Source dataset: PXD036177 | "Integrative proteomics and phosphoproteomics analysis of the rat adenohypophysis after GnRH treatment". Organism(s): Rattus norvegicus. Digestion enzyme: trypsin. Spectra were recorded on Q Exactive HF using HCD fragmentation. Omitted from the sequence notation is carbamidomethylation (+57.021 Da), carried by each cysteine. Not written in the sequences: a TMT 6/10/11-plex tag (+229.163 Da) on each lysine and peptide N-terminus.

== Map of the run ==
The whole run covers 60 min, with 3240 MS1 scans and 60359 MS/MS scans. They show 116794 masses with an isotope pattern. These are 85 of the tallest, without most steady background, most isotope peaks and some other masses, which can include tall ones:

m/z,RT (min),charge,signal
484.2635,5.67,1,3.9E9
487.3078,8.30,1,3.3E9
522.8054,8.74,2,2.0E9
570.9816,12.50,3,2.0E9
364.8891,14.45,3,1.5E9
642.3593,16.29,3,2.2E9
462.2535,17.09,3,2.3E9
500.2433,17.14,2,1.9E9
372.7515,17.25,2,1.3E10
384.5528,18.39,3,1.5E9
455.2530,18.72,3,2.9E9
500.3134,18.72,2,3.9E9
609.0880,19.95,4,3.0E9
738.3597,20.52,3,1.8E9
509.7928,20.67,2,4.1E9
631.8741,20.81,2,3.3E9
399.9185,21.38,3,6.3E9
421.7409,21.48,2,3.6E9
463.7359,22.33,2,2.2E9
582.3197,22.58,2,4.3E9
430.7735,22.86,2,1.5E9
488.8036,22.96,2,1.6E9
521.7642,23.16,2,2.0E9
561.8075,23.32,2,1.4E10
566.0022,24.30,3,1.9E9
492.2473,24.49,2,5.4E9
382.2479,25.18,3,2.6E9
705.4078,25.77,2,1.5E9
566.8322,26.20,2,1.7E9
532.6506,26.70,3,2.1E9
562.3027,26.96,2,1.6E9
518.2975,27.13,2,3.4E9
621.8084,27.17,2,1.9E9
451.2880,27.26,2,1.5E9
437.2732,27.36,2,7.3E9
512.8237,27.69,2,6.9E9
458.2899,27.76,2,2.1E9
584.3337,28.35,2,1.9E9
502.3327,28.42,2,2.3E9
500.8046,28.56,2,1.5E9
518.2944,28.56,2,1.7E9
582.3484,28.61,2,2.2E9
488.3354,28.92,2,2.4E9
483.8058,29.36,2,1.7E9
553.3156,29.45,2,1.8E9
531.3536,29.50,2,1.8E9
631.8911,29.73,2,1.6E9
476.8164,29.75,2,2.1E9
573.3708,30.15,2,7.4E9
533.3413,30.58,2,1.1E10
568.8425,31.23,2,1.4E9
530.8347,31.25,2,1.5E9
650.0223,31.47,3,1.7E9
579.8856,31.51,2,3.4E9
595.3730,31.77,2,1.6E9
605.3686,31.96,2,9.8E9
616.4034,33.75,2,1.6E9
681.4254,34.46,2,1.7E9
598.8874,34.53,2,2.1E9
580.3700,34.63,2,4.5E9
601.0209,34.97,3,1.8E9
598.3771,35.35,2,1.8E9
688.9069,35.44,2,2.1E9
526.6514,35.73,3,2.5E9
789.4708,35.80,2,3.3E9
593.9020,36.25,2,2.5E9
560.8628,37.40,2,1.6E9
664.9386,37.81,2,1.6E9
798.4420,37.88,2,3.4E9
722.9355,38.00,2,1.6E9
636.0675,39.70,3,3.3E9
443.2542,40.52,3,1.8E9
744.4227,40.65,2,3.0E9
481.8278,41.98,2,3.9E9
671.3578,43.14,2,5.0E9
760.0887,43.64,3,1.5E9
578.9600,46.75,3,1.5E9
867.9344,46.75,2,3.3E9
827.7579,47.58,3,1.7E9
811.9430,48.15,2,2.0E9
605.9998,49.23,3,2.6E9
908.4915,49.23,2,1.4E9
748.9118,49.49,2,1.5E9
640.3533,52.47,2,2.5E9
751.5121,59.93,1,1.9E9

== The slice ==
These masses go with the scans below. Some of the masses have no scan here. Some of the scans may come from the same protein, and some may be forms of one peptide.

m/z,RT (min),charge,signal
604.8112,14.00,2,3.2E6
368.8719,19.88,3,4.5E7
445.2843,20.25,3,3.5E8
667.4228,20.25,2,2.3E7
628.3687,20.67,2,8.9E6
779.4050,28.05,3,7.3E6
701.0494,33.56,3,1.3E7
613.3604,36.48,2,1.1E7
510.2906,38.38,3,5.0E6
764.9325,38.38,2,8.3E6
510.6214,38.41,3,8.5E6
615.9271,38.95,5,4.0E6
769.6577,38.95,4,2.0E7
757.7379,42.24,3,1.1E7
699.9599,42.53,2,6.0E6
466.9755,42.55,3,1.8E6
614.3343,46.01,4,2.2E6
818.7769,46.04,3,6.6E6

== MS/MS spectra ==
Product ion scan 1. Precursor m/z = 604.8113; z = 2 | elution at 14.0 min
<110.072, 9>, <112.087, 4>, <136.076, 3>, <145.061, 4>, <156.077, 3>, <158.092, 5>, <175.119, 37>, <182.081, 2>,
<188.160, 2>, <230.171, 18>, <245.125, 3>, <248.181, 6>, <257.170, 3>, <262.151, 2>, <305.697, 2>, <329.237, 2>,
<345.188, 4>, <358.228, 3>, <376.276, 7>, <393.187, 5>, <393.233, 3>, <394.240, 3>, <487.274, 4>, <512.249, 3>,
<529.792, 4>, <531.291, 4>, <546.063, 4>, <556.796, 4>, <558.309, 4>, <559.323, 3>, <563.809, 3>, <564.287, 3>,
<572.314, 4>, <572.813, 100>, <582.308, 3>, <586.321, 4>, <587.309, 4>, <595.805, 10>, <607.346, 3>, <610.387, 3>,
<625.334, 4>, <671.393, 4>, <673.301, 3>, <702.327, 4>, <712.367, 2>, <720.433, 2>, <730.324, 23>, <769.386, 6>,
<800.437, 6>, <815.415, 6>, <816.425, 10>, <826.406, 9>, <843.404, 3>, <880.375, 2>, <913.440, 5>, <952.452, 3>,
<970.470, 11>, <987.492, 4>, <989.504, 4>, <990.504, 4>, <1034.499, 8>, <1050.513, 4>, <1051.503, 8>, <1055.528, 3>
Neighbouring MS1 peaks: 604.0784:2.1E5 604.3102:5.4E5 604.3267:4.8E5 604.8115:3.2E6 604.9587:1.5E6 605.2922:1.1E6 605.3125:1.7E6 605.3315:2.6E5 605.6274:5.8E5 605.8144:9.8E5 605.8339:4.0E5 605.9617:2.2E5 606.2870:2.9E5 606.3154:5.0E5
Interpreted peaks: y_1 +R (175.119), y_2 +S (262.151), b_1 +Q (358.228), b_2 +E (487.274), b_3 +A (558.309), b_4 +L (671.393), b_5 +E (800.437), b_7 +M[Oxidation]S (1034.499), y_1-17 (158.092), y_2-17 (245.125), y_3-64 (345.188), parent-64^2 (572.813), parent-18^2 (595.805), immonium R-17 (112.087), whole tag (230.171)
Putative peptide: QEALEM[Oxidation]SR (0.99)
From: Mitochondrial disaggregase (Clpb, Q9WTT2)

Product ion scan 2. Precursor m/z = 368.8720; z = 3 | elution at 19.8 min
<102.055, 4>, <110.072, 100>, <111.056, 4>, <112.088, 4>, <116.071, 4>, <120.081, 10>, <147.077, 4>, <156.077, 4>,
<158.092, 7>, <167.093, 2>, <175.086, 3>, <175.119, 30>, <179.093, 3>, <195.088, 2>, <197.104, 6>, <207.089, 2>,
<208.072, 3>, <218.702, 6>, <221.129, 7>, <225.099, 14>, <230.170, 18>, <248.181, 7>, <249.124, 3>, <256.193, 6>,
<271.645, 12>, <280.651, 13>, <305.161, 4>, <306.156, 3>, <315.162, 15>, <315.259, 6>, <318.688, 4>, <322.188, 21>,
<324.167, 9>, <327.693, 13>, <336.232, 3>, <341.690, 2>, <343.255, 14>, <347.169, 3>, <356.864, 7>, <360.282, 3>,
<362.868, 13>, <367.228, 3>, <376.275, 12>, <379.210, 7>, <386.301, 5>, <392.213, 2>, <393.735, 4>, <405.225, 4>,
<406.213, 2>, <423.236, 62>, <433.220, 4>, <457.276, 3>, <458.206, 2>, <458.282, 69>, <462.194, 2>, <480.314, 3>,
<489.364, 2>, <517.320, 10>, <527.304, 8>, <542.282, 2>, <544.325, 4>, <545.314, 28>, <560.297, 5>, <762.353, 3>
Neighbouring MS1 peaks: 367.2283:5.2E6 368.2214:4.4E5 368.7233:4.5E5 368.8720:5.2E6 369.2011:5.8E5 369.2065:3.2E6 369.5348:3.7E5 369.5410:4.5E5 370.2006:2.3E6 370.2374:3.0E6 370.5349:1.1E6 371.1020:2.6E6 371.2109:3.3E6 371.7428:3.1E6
Interpreted peaks: y_1 +R (175.119), y_2 +F (322.188), y_3 +T (423.236), y_4 +H (560.297), y_4^2 (280.651), y_5^2 +S (324.167), y_6 +D (762.353), b_1 +L (343.255), b_2 +D (458.282), b_3 +S (545.314), b_4^2 +H (341.690), b_5^2 +T (392.213), y_1-17 (158.092), y_2-17 (305.161), y_3-18 (405.225), y_3-17 (406.213), y_4-18 (542.282), y_4-18^2 (271.645), y_5-18^2 (315.162), b_3-18 (527.304), a_1 (315.259), a_3 (517.320), parent-18^3 (362.868), SH-28 internal (197.104), SH-18 internal (207.089), TF-28 internal (221.129), SH internal (225.099), TF internal (249.124), immonium H (110.072), immonium R-17 (112.088), immonium F (120.081), whole tag (230.170)
Putative peptide: LDSHTFR (0.99)
From: Basal cell adhesion molecule (Bcam, Q9ESS6)

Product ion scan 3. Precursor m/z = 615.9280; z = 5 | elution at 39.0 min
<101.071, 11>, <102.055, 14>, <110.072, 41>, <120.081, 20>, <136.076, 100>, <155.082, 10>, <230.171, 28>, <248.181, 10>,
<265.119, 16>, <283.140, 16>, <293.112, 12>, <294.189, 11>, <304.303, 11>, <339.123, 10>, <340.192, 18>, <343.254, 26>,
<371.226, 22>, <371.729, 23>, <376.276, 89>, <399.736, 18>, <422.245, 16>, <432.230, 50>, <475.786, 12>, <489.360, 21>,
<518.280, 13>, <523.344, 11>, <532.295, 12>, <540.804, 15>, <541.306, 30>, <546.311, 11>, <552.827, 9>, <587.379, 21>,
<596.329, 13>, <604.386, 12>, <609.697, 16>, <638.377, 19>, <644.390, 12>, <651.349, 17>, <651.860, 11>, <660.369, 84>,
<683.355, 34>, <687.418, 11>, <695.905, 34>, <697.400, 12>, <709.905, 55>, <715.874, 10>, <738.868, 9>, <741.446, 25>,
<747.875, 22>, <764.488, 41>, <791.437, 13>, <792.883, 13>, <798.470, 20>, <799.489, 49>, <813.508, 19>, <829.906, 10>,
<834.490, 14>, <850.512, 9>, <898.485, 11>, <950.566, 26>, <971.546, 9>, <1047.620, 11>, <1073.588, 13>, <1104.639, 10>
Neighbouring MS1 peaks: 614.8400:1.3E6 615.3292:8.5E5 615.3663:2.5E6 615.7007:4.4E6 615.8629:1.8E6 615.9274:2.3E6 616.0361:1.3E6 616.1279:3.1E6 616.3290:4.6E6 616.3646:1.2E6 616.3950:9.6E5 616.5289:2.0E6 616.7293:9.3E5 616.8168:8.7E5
Interpreted peaks: y_1 +K (376.276), y_2 +I (489.360), y_3 +D (604.386), y_5 +FM[Oxidation] (898.485), y_6^2 +H (518.280), y_9^2 +TTQ (683.355), y_10^2 +E (747.875), b_1 +L (343.254), b_6 (813.508), b_7 +H (950.566), b_7^2 (475.786), b_8 +P (1047.620), b_9 +G (1104.639), b_9^2 (552.827), b_12^2 +SAG (660.369), b_13^2 +V (709.905), b_14^2 +Y (791.437), y_3-17^2 (294.189), y_5-64 (834.490), y_10-64^2 (715.874), y_10-18^2 (738.868), b_12-17^2 (651.860), PG internal (155.082), YE-28 internal (265.119), YE internal (293.112), immonium Q (101.071), immonium E (102.055), immonium H (110.072), immonium F (120.081), immonium Y (136.076), whole tag (230.171)
Putative peptide: LVSGVQHPGSAGVYETTQHFM[Oxidation]DIK (0.99)
From: Protein ERGIC-53 (Lman1, Q62902)
Apparently also in the isolation window: IPPLNPGQGPGPNK/3 at m/z 615.37, with y_4 (644.390), y_5 (741.446), b_5 (764.488), y_6 (798.470)

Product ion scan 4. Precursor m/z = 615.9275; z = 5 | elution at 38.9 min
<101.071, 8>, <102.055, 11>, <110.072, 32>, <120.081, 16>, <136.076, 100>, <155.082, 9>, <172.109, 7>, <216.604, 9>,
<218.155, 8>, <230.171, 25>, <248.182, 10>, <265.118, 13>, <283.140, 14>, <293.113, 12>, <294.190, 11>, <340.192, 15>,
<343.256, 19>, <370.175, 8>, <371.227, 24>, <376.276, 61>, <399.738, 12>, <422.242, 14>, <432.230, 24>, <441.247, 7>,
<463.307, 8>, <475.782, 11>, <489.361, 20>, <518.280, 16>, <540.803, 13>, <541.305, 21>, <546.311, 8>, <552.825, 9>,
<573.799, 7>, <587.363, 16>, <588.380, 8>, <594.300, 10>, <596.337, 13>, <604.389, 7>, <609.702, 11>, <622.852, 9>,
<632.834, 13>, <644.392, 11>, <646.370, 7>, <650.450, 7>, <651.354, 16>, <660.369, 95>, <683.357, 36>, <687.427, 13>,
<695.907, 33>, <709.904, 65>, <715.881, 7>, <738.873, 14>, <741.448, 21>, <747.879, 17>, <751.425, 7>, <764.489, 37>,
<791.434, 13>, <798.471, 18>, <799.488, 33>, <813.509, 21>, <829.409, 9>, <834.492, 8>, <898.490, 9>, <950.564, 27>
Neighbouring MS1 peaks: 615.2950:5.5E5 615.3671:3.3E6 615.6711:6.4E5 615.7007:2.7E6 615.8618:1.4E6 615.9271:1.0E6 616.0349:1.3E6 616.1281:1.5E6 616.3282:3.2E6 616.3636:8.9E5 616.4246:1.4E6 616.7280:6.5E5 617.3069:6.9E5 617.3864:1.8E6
The same precursor as scan 3 and at about the same time. Shared peaks include scan 3's b_14^2, y_1, y_2, y_3, y_5, y_6^2, y_9^2 and y_10^2.
Interpreted peaks: y_1 +K (376.276), y_2 +I (489.361), y_3 +D (604.389), y_4 +M[Oxidation] (751.425), y_5 +F (898.490), y_6^2 +H (518.280), y_8^2 +TQ (632.834), y_9^2 +T (683.357), y_10^2 +E (747.879), y_11^2 +Y (829.409), b_1 +L (343.256), b_6 (813.509), b_7 +H (950.564), b_7^2 (475.782), b_9^2 +PG (552.825), b_10^2 +S (596.337), b_12^2 +AG (660.369), b_13^2 +V (709.904), b_14^2 +Y (791.434), y_3-17 (587.363), y_4-64 (687.427), y_5-64 (834.492), y_7-17^2 (573.799), y_9-64^2 (651.354), y_10-64^2 (715.881), y_10-18^2 (738.873), b_11-18^2 (622.852), PG internal (155.082), YE-28 internal (265.118), YE internal (293.113), PGSAG internal (370.175), immonium Q (101.071), immonium E (102.055), immonium H (110.072), immonium F (120.081), immonium Y (136.076), whole tag (230.171)
Putative peptide: LVSGVQHPGSAGVYETTQHFM[Oxidation]DIK (0.99)
From: Protein ERGIC-53 (Lman1, Q62902)
Apparently also in the isolation window: IPPLNPGQGPGPNK/3 at m/z 615.37, with y_4 (644.392), b_4 (650.450), y_5 (741.448), b_5 (764.489), y_6 (798.471)

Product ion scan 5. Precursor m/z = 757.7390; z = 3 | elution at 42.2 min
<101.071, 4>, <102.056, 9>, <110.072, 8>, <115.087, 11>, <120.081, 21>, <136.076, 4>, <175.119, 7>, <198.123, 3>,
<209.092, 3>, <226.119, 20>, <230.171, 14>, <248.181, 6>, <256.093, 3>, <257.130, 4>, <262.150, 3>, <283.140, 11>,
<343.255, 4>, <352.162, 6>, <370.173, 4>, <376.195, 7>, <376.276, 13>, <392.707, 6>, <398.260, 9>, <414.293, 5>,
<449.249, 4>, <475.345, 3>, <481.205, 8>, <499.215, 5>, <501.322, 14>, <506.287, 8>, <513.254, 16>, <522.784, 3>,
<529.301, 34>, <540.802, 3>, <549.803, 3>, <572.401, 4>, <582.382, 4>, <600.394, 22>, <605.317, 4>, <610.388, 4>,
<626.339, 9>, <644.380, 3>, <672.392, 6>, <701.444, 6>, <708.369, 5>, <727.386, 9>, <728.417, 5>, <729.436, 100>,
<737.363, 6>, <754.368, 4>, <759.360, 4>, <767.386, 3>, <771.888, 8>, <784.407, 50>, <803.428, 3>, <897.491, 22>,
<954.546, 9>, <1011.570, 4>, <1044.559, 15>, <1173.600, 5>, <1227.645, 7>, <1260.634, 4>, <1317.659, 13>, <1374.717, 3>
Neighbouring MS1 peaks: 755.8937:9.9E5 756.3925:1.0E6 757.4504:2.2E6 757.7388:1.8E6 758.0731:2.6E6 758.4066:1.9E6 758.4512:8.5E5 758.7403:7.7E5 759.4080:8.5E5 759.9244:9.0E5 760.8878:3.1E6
Interpreted peaks: y_1 +R (175.119), y_2 +S (262.150), y_3 +N (376.195), y_4 +H (513.254), y_4^2 (257.130), y_5 +I (626.339), y_6 +T (727.386), y_7 +G (784.407), y_7^2 (392.707), y_8 +L (897.491), y_8^2 (449.249), y_9 +F (1044.559), y_9^2 (522.784), y_10 +E (1173.600), y_11 +S (1260.634), y_12 +G (1317.659), y_14^2 +PQ (771.888), b_1 +L (343.255), b_2 +A (414.293), b_3 +S (501.322), b_4 +V (600.394), b_5 +E (729.436), b_7 +PQ (954.546), b_8 +G (1011.570), b_10 +SE (1227.645), b_11 +F (1374.717), y_7-17 (767.386), b_4-18 (582.382), a_4 (572.401), a_5 (701.444), PQ-28 internal (198.123), PQ internal (226.119), PQG internal (283.140), PQGS internal (370.173), PQGSE internal (499.215), immonium Q (101.071), immonium E (102.056), immonium H (110.072), immonium F (120.081), whole tag (230.171)
Putative peptide: LASVEPQGSEFLGTIHNSR (0.99)
From: Basal cell adhesion molecule (Bcam, Q9ESS6)

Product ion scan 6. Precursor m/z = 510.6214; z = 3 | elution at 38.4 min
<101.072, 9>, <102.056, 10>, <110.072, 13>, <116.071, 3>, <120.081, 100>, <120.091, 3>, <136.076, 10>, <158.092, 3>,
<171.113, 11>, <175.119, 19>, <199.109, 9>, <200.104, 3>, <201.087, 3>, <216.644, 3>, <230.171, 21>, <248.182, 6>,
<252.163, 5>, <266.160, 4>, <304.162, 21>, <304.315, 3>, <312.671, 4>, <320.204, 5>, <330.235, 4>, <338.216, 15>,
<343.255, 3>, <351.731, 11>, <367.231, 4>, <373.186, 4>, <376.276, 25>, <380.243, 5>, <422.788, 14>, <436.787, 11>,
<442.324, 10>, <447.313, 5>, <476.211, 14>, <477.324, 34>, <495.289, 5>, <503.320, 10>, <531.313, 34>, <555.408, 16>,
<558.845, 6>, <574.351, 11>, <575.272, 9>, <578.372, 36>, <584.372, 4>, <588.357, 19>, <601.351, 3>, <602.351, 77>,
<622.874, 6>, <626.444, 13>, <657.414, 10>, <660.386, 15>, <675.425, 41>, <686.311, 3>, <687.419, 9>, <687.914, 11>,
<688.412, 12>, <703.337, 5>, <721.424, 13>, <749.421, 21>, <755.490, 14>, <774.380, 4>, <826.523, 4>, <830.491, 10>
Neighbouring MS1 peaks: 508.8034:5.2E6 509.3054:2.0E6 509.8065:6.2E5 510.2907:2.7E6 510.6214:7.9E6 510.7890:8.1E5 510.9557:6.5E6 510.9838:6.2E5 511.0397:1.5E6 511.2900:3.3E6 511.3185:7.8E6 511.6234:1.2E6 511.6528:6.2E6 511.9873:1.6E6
Interpreted peaks: y_1 +R (175.119), y_2 +E (304.162), y_4 +GD (476.211), y_6 +QV (703.337), y_7 +A (774.380), b_1 +L (343.255), b_2 +V (442.324), b_3 +I (555.408), b_4 +A (626.444), b_5 +E (755.490), b_6 +A (826.523), y_1-17 (158.092), y_6-17 (686.311), immonium Q (101.072), immonium E (102.056), whole tag (230.171)
Putative peptide: LVIAEAQVGDER picked at isotope +1 (0.90)
From: Basal cell adhesion molecule (Bcam, Q9ESS6)

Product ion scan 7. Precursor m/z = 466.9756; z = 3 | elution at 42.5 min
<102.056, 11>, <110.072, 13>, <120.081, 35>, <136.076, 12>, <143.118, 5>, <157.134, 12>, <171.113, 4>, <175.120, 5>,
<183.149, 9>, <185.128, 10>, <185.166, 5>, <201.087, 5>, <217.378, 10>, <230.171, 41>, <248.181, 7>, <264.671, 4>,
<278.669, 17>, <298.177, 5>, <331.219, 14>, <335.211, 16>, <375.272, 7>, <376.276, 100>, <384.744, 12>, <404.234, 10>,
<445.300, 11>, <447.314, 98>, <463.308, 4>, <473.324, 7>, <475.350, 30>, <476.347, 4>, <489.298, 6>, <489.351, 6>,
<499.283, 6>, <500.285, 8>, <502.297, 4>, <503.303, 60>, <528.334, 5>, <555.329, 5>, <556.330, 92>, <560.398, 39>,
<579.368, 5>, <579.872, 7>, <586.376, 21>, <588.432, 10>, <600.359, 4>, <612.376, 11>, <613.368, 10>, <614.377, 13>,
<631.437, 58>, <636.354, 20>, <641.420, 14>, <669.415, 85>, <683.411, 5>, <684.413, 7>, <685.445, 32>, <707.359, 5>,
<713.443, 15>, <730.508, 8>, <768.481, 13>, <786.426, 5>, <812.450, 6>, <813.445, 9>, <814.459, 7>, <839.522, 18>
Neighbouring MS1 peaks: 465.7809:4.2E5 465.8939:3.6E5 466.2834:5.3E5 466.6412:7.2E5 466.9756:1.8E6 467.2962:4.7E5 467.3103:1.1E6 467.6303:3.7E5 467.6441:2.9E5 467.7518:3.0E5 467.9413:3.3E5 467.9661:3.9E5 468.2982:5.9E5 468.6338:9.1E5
Interpreted peaks: y_1 +K (376.276), y_2 +A (447.314), y_3 +L (560.398), y_4 +A (631.437), y_5 +V (730.508), b_1 +T (331.219), b_3 +PQ (556.330), b_4 +I (669.415), b_5 +V (768.481), b_6 +A (839.522), a_3 (528.334), a_4 (641.420), VA-28 internal (143.118), AL-28 internal (157.134), VA internal (171.113), AL internal (185.128), whole tag (230.171)
Putative peptide: TPQIVALAK (0.99)
From: Phosphatidylinositol-3,5-bisphosphate 3-phosphatase MTMR3 (Mtmr3, Q5PQT2)

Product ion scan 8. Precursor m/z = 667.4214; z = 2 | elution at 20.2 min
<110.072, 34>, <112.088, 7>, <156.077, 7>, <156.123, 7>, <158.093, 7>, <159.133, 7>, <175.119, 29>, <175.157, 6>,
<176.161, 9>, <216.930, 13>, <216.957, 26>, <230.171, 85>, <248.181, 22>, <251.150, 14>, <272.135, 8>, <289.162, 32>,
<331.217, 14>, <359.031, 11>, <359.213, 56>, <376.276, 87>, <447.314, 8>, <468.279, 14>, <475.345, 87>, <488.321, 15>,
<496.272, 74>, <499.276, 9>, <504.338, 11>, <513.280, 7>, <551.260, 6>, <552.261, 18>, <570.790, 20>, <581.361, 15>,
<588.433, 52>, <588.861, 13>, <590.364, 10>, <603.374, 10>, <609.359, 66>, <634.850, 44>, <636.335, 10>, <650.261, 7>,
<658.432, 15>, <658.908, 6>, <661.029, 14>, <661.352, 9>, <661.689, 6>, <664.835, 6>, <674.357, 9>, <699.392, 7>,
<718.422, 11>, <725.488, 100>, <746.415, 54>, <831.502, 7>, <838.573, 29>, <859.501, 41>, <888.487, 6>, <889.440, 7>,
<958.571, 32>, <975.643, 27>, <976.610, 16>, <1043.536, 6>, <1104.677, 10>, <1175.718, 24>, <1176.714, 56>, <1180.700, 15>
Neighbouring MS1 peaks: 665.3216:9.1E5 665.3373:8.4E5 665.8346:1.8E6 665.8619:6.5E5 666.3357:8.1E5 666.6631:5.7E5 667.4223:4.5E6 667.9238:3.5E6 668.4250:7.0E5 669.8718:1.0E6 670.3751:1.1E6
Interpreted peaks: y_1 +K (376.276), y_2 +V (475.345), y_3 +I (588.433), y_4 +H (725.488), y_5 +L (838.573), y_6^2 +H (488.321), b_1 +E (359.213), b_2 +H (496.272), b_3 +L (609.359), b_4 +H (746.415), b_5 +I (859.501), b_6 +V (958.571), a_1 (331.217), a_2 (468.279), a_3 (581.361), a_4 (718.422), a_5 (831.502), parent-17^2 (658.908), HL internal (251.150), immonium H (110.072), whole tag (230.171)
Putative peptide: EHLHIVK (0.99)
From: Protein ERGIC-53 (Lman1, Q62902)

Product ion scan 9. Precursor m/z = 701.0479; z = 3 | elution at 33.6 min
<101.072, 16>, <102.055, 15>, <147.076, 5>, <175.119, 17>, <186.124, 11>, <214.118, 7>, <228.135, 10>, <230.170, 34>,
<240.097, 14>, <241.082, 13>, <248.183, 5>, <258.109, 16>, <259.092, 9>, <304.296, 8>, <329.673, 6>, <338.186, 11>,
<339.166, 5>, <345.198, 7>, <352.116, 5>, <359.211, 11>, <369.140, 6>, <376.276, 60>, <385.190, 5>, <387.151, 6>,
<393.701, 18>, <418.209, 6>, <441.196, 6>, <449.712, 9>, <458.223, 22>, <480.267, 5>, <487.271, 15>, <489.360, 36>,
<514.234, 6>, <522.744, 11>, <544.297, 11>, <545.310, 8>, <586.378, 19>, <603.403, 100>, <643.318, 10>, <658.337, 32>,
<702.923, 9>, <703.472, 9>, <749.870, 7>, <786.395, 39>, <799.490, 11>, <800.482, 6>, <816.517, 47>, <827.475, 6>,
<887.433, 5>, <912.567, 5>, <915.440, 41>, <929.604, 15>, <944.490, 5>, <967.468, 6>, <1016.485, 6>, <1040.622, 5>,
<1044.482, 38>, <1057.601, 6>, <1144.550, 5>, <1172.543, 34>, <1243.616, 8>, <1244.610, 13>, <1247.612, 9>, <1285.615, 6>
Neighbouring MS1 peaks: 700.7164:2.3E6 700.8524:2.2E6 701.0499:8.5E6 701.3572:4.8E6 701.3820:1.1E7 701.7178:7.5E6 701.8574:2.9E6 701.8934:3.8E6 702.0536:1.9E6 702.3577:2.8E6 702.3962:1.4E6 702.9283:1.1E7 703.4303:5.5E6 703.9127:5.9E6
Interpreted peaks: y_1 +K (376.276), y_2 +L (489.360), y_3 +N (603.403), y_5 +NV (816.517), y_6 +L (929.604), b_1 +E (359.211), b_2 +Q (487.271), b_3 +G (544.297), b_4 +N (658.337), b_5 +Q (786.395), b_6 +E (915.440), b_7 +E (1044.482), b_8 +Q (1172.543), b_9 +L (1285.615), y_3-17 (586.378), y_5-17 (799.490), y_6-17 (912.567), y_7-17 (1040.622), a_7 (1016.485), a_8 (1144.550), NV-28 internal (186.124), NV internal (214.118), LN internal (228.135), QE-18 internal (240.097), EE-18 internal (241.082), QE internal (258.109), EE internal (259.092), QEE-18 internal (369.140), QEE internal (387.151), immonium Q (101.072), immonium E (102.055), whole tag (230.170)
Putative peptide: EQGNQEEQLNVNLK (0.99)
From: Basal cell adhesion molecule (Bcam, Q9ESS6)

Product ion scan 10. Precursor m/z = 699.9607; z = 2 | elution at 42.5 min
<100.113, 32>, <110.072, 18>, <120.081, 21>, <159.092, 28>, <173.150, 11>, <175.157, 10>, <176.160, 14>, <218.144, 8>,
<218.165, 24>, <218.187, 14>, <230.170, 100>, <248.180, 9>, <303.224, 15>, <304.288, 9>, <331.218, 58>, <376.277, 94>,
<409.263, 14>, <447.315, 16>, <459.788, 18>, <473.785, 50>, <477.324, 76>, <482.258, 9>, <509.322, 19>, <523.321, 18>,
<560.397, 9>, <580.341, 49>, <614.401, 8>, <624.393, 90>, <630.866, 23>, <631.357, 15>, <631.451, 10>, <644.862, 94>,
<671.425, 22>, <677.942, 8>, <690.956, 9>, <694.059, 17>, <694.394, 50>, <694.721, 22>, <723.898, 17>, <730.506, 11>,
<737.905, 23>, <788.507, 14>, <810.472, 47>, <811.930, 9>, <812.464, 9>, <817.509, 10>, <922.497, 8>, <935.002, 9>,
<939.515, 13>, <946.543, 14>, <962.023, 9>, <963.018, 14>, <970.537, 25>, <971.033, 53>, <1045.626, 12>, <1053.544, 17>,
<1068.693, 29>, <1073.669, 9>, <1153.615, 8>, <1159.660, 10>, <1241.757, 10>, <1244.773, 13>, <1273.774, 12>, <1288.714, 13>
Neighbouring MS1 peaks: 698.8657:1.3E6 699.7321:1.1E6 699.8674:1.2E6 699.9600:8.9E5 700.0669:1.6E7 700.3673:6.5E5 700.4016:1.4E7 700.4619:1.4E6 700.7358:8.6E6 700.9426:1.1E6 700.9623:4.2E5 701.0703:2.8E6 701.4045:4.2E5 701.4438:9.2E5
The same neutral mass as scan 7, at another charge and at about the same time. Recurring here: that scan's b_1, y_1, y_2, y_3 and y_5.
Interpreted peaks: y_1 +K (376.277), y_2 +A (447.315), y_3 +L (560.397), y_5 +VA (730.506), y_8 +PQI (1068.693), b_1 +T (331.218), y_4-17 (614.401), a_1 (303.224), parent-18^2 (690.956), whole tag (230.170)
Putative peptide: TPQIVALAK (0.95)
From: Phosphatidylinositol-3,5-bisphosphate 3-phosphatase MTMR3 (Mtmr3, Q5PQT2)
Apparently also in the isolation window: TKEEVNEWFTK/3 at m/z 700.07, with y_2 (477.324), y_3 (624.393), y_4 (810.472), y_5 (939.515), b_5 (1045.626), b_7 (1288.714)

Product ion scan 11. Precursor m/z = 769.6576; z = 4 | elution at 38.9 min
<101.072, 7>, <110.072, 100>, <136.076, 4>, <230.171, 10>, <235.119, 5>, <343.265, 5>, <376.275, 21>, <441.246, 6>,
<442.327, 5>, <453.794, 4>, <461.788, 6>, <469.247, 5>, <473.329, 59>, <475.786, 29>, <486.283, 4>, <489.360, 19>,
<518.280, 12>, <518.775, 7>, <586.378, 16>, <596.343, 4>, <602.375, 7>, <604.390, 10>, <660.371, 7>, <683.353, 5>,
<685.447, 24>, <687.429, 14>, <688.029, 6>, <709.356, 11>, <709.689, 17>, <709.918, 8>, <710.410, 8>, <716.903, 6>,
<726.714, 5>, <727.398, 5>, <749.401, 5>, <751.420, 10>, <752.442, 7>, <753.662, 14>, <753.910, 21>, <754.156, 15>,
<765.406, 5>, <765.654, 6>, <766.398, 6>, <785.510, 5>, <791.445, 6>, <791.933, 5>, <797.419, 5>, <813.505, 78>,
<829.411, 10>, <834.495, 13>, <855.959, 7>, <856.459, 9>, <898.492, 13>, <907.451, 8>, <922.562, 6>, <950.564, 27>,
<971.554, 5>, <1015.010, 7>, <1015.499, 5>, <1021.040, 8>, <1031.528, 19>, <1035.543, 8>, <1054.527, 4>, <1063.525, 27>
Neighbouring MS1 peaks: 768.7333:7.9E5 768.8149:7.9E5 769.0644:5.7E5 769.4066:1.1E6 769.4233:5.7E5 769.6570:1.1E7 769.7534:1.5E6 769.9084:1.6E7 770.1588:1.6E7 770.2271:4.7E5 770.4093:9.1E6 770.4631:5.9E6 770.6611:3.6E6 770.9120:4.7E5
The same neutral mass as scan 4, at another charge and at about the same time. Recurring here: scan 4's y_1, y_2, y_3, y_4, y_5, y_6^2, y_9^2 and y_11^2.
Interpreted peaks: y_1 +K (376.275), y_2 +I (489.360), y_3 +D (604.390), y_4 +M[Oxidation] (751.420), y_5 +F (898.492), y_6 +H (1035.543), y_6^2 (518.280), y_9^2 +TTQ (683.353), y_11^2 +YE (829.411), y_13^2 +GV (907.451), y_16^2 +GSA (1015.010), y_17^2 +P (1063.525), y_17^3 (709.356), b_2 +LV (442.327), b_4 +SG (586.378), b_5 +V (685.447), b_6 +Q (813.505), b_7 +H (950.564), b_7^2 (475.786), b_10^2 +PGS (596.343), b_12^2 +AG (660.371), b_14^2 +VY (791.445), b_15^2 +E (855.959), b_18^2 +TTQ (1021.040), b_19^3 +H (726.714), y_4-64 (687.429), y_5-64 (834.495), y_6-64 (971.554), y_6-64^2 (486.283), y_17-64^2 (1031.528), y_17-18^2 (1054.527), a_6 (785.510), parent-64^4 (753.662), parent-17^4 (765.406), HP internal (235.119), immonium Q (101.072), immonium H (110.072), immonium Y (136.076), whole tag (230.171), y_17^3 M+1 (709.689), parent-64^4 M+1 (753.910), parent-64^4 M+2 (754.156), parent-17^4 M+1 (765.654), b_15^2 M+1 (856.459)
Putative peptide: LVSGVQHPGSAGVYETTQHFM[Oxidation]DIK (0.99)
From: Protein ERGIC-53 (Lman1, Q62902)

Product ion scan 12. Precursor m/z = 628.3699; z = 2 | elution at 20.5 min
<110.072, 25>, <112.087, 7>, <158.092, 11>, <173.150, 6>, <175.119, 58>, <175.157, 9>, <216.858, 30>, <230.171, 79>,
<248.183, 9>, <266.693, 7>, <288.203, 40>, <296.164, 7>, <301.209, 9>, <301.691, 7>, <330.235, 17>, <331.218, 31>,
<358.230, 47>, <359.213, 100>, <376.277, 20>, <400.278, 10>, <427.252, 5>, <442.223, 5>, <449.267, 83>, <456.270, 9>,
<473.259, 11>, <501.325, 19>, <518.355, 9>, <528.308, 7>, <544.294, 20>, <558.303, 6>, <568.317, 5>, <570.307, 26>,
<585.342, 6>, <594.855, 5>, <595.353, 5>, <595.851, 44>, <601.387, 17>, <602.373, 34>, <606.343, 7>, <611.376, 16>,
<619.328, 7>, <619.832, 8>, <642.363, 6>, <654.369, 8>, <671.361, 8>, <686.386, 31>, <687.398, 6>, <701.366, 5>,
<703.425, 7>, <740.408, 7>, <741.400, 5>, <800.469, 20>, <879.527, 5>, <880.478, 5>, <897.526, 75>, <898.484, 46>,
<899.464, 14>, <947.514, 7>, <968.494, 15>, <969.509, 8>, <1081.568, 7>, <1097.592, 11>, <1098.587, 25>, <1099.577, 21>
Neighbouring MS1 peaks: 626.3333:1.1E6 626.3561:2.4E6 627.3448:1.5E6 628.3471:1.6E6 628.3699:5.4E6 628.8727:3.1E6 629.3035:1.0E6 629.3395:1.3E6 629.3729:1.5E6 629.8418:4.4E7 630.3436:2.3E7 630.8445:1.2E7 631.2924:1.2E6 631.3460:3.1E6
Interpreted peaks: y_1 +K (376.277), y_3 +PE (602.373), y_4 +T (703.425), y_5 +P (800.469), y_6 +P (897.526), y_6^2 (449.267), b_1 +E (359.213), b_2 +P (456.270), b_4 +PT (654.369), b_6 +PE (880.478), y_3-17 (585.342), y_4-17 (686.386), y_6-18 (879.527), a_1 (331.218), PPT internal (296.164), whole tag (230.171)
Putative peptide: EPPTPEK (0.50)
From: Protein ERGIC-53 (Lman1, Q62902), if the peptide is right

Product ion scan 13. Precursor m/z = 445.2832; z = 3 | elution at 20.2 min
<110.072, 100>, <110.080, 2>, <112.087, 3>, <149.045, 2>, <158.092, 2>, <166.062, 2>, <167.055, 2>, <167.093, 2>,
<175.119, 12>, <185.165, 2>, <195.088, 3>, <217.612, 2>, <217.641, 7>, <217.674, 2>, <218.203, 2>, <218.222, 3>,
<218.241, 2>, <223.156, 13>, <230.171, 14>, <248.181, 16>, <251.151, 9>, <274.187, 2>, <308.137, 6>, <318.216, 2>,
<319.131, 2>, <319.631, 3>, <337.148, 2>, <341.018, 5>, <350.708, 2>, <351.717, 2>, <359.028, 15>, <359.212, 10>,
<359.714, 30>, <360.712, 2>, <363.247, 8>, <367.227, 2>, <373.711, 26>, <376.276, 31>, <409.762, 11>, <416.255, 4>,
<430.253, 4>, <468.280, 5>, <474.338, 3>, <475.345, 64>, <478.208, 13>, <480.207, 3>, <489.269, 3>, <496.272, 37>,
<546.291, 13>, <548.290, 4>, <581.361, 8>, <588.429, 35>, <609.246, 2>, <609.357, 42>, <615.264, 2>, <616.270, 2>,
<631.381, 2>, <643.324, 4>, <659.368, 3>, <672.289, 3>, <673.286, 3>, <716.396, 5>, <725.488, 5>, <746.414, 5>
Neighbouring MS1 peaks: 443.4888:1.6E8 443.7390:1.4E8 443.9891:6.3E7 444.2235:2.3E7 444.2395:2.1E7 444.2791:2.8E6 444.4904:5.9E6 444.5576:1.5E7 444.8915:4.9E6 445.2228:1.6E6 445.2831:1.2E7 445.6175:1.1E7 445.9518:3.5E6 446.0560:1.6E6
The same neutral mass as scan 8, at another charge and at about the same time. Shared peaks include scan 8's b_1, b_2, b_3, b_4, y_1, y_2, y_3 and y_4.
Interpreted peaks: y_1 +K (376.276), y_2 +V (475.345), y_3 +I (588.429), y_4 +H (725.488), y_4^2 (363.247), b_1 +E (359.212), b_2 +H (496.272), b_3 +L (609.357), b_4 +H (746.414), b_4^2 (373.711), b_5^2 +I (430.253), a_2 (468.280), a_3 (581.361), HL-28 internal (223.156), HL internal (251.151), immonium H (110.072), whole tag (230.171)
Putative peptide: EHLHIVK (0.99)
From: Protein ERGIC-53 (Lman1, Q62902)
Apparently also in the isolation window: MGAGLGHGMDR/3 at m/z 444.22, with y_1 (175.119), y_4 (478.208), b_3 (489.269), b_4 (546.291), y_5 (615.264), y_6 (672.289), b_6 (716.396)

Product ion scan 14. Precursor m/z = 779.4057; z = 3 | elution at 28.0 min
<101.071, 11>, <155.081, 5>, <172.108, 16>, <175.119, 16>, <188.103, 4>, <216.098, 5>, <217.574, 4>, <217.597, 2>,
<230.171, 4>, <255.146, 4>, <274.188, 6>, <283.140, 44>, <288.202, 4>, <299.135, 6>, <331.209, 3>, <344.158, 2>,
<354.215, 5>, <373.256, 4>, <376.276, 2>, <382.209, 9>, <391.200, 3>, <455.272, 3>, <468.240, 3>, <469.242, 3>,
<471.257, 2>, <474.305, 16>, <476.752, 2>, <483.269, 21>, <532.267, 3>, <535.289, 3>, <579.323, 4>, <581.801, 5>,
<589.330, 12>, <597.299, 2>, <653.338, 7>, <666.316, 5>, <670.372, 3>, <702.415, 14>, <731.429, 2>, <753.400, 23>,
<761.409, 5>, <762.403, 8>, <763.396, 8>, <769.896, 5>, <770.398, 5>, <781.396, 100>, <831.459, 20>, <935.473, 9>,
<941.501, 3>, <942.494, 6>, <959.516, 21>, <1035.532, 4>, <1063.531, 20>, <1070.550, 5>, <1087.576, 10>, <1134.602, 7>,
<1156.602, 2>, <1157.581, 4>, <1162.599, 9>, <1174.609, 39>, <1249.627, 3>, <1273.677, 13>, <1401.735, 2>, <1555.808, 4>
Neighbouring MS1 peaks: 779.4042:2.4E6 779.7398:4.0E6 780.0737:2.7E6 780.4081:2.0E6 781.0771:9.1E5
Interpreted peaks: y_1 +R (175.119), y_2 +V (274.188), y_3 +V (373.256), y_4 +T (474.305), y_5 +D (589.330), y_6 +L (702.415), y_7 +E (831.459), y_8 +Q (959.516), y_9 +Q (1087.576), y_10 +S (1174.609), y_11 +V (1273.677), y_12 +Q (1401.735), y_14 +PG (1555.808), b_6 (670.372), b_9 +Q[Ammonia-loss]PG (935.473), b_10 +Q (1063.531), b_11 +V (1162.599), b_12 +S (1249.627), y_8-18 (941.501), y_8-17 (942.494), y_8-18^2 (471.257), y_9-17 (1070.550), y_9-18^2 (535.289), y_10-18 (1156.602), y_10-17 (1157.581), y_14-17^2 (769.896), b_7-18 (763.396), PG internal (155.081), SQ-28 internal (188.103), SQ internal (216.098), PGQ internal (283.140), SQQ internal (344.158), PGQV internal (382.209), PGQVS internal (469.242), PGQVSQ internal (597.299), immonium Q (101.071), whole tag (230.171), y_14-17^2 M+1 (770.398)
Putative peptide: GAGTPGQ[Ammonia-loss]PGQVSQQELDTVVR (0.70)
From: Protein ERGIC-53 (Lman1, Q62902), if the peptide is right

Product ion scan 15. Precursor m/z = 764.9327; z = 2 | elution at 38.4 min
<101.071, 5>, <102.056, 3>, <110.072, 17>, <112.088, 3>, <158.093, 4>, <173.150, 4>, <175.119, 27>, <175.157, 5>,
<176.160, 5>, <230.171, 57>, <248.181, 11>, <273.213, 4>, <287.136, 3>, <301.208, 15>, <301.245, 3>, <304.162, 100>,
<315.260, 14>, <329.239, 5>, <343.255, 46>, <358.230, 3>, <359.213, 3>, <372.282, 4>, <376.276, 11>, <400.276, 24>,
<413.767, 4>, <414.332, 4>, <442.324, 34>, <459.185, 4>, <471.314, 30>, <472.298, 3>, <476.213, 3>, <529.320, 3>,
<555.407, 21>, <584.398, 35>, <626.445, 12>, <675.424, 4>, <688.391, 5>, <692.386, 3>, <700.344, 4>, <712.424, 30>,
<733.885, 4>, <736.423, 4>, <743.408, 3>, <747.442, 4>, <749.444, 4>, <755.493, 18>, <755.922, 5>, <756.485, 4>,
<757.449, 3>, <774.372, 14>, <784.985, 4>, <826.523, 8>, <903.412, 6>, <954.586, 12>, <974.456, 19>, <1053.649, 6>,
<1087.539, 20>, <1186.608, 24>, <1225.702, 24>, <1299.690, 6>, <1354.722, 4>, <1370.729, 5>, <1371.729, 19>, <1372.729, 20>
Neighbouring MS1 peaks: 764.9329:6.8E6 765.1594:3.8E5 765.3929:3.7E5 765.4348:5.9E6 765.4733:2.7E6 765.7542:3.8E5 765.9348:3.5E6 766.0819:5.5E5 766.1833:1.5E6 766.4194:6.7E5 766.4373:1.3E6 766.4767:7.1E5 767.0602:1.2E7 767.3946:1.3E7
Interpreted peaks: y_1 +R (175.119), y_2 +E (304.162), y_4 +GD (476.213), y_7 +AQV (774.372), y_8 +E (903.412), y_9 +A (974.456), y_10 +I (1087.539), y_11 +V (1186.608), b_1 +L (343.255), b_2 +V (442.324), b_3 +I (555.407), b_4 +A (626.445), b_5 +E (755.493), b_6 +A (826.523), b_7 +Q (954.586), b_8 +V (1053.649), b_10 +GD (1225.702), y_1-17 (158.093), y_2-17 (287.136), y_4-17 (459.185), a_1 (315.260), a_2 (414.332), parent-18^2 (755.922), immonium Q (101.071), immonium E (102.056), immonium R-17 (112.088), whole tag (230.171)
Putative peptide: LVIAEAQVGDER (0.99)
From: Basal cell adhesion molecule (Bcam, Q9ESS6)

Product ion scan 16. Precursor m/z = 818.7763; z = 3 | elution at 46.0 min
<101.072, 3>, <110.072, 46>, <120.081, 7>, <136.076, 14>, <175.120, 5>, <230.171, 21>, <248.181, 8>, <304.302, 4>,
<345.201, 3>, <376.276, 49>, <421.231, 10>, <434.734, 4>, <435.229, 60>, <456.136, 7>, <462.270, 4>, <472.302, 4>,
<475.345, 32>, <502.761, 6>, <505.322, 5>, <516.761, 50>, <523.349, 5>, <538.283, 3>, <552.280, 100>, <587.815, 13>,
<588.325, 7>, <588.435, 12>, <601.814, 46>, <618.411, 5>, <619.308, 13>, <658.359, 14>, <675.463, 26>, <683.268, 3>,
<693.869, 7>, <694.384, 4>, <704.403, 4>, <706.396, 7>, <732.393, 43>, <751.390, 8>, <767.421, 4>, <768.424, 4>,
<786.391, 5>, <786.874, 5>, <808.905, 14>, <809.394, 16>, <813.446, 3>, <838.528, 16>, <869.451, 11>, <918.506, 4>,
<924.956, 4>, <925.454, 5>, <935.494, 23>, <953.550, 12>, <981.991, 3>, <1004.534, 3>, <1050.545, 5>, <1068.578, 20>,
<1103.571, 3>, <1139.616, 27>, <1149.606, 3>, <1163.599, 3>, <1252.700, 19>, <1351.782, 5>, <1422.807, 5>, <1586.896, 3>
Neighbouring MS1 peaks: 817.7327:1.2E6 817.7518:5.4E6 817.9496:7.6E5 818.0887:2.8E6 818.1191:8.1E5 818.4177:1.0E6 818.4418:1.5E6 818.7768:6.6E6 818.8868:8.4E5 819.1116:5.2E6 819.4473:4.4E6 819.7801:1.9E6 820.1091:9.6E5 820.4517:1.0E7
Interpreted peaks: y_1 +K (376.276), y_2 +V (475.345), y_3 +I (588.435), y_4 +S (675.463), y_5 +Y (838.528), y_6 +D (953.550), y_7 +D (1068.578), y_8 +A (1139.616), y_9 +L (1252.700), y_11 +AV (1422.807), y_14^2 +LHY (918.506), b_4 (619.308), b_5 +L (732.393), b_6 +H (869.451), b_6^2 (435.229), b_7^2 +Y (516.761), b_8^2 +A (552.280), b_9^2 +V (601.814), b_10^2 +L (658.359), b_11^2 +A (693.869), b_12^2 +D (751.390), b_13^2 +D (808.905), immonium H (110.072), immonium Y (136.076), whole tag (230.171)
Putative peptide: GCTALHYAVLADDYSIVK (0.99)
From: Mitochondrial disaggregase (Clpb, Q9WTT2)

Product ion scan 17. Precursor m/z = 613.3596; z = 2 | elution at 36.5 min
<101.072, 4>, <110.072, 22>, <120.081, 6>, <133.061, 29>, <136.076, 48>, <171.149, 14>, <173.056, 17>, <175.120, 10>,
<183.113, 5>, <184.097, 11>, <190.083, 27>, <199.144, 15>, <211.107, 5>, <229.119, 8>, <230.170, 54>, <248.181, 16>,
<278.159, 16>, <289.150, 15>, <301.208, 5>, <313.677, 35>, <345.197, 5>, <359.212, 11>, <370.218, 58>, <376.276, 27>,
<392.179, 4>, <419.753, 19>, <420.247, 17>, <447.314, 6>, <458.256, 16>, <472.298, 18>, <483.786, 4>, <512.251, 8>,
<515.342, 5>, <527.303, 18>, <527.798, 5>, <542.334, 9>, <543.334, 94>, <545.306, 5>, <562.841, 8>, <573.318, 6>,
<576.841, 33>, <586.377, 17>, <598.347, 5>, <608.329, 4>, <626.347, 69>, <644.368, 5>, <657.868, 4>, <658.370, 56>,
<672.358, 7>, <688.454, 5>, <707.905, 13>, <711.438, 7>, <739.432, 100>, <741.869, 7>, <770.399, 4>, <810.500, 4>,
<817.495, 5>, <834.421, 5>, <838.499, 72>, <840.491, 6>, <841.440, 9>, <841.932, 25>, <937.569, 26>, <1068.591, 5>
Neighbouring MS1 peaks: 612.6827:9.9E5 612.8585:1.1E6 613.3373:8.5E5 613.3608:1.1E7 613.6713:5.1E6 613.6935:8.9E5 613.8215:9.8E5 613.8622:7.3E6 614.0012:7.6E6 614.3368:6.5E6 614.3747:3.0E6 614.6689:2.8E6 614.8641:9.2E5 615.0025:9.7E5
Interpreted peaks: y_1 +N (133.061), y_2 +G (190.083), y_3 +V (289.150), b_2 +NN (458.256), b_4 +PA (626.347), b_5 +I (739.432), b_6 +V (838.499), b_7 +V (937.569), y_2-17 (173.056), a_5 (711.438), a_6 (810.500), whole tag (230.170)
Putative peptide: NNPAIVVVGN (0.99)
From: Protein ERGIC-53 (Lman1, Q62902)

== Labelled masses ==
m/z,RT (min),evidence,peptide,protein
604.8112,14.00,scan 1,QEALEM[Oxidation]SR,Clpb
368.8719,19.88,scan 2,LDSHTFR,Bcam
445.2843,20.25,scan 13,EHLHIVK,Lman1
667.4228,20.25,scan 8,EHLHIVK,Lman1
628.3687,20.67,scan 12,EPPTPEK (uncertain),"Lman1, if the peptide is right"
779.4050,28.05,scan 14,GAGTPGQ[Ammonia-loss]PGQVSQQELDTVVR (uncertain),"Lman1, if the peptide is right"
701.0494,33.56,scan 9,EQGNQEEQLNVNLK,Bcam
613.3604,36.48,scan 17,NNPAIVVVGN,Lman1
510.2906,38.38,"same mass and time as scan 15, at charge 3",LVIAEAQVGDER,Bcam
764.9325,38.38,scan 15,LVIAEAQVGDER,Bcam
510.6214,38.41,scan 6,LVIAEAQVGDER picked at isotope +1,Bcam
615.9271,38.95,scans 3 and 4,LVSGVQHPGSAGVYETTQHFM[Oxidation]DIK,Lman1
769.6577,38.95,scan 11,LVSGVQHPGSAGVYETTQHFM[Oxidation]DIK,Lman1
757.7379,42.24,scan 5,LASVEPQGSEFLGTIHNSR,Bcam
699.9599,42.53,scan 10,TPQIVALAK,Mtmr3
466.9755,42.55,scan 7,TPQIVALAK,Mtmr3
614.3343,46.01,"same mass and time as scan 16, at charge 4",GCTALHYAVLADDYSIVK,Clpb
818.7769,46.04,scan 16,GCTALHYAVLADDYSIVK,Clpb

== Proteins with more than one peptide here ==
- Scans 1 and 16: 2 peptides of Mitochondrial disaggregase (Clpb, Q9WTT2). These scans cover residues 236-253 and 481-488 of its 677 residues.
- Scans 2, 5, 6, 9 and 15: 4 peptides of Basal cell adhesion molecule (Bcam, Q9ESS6). These scans cover residues 72-90, 104-115, 245-251 and 300-313 of its 624 residues.
- Scans 3, 4, 8, 11, 13 and 17: 3 peptides of Protein ERGIC-53 (Lman1, Q62902). These scans cover residues 169-178 and 424-454 of its 517 residues. Scans 12 and 14 may belong here too.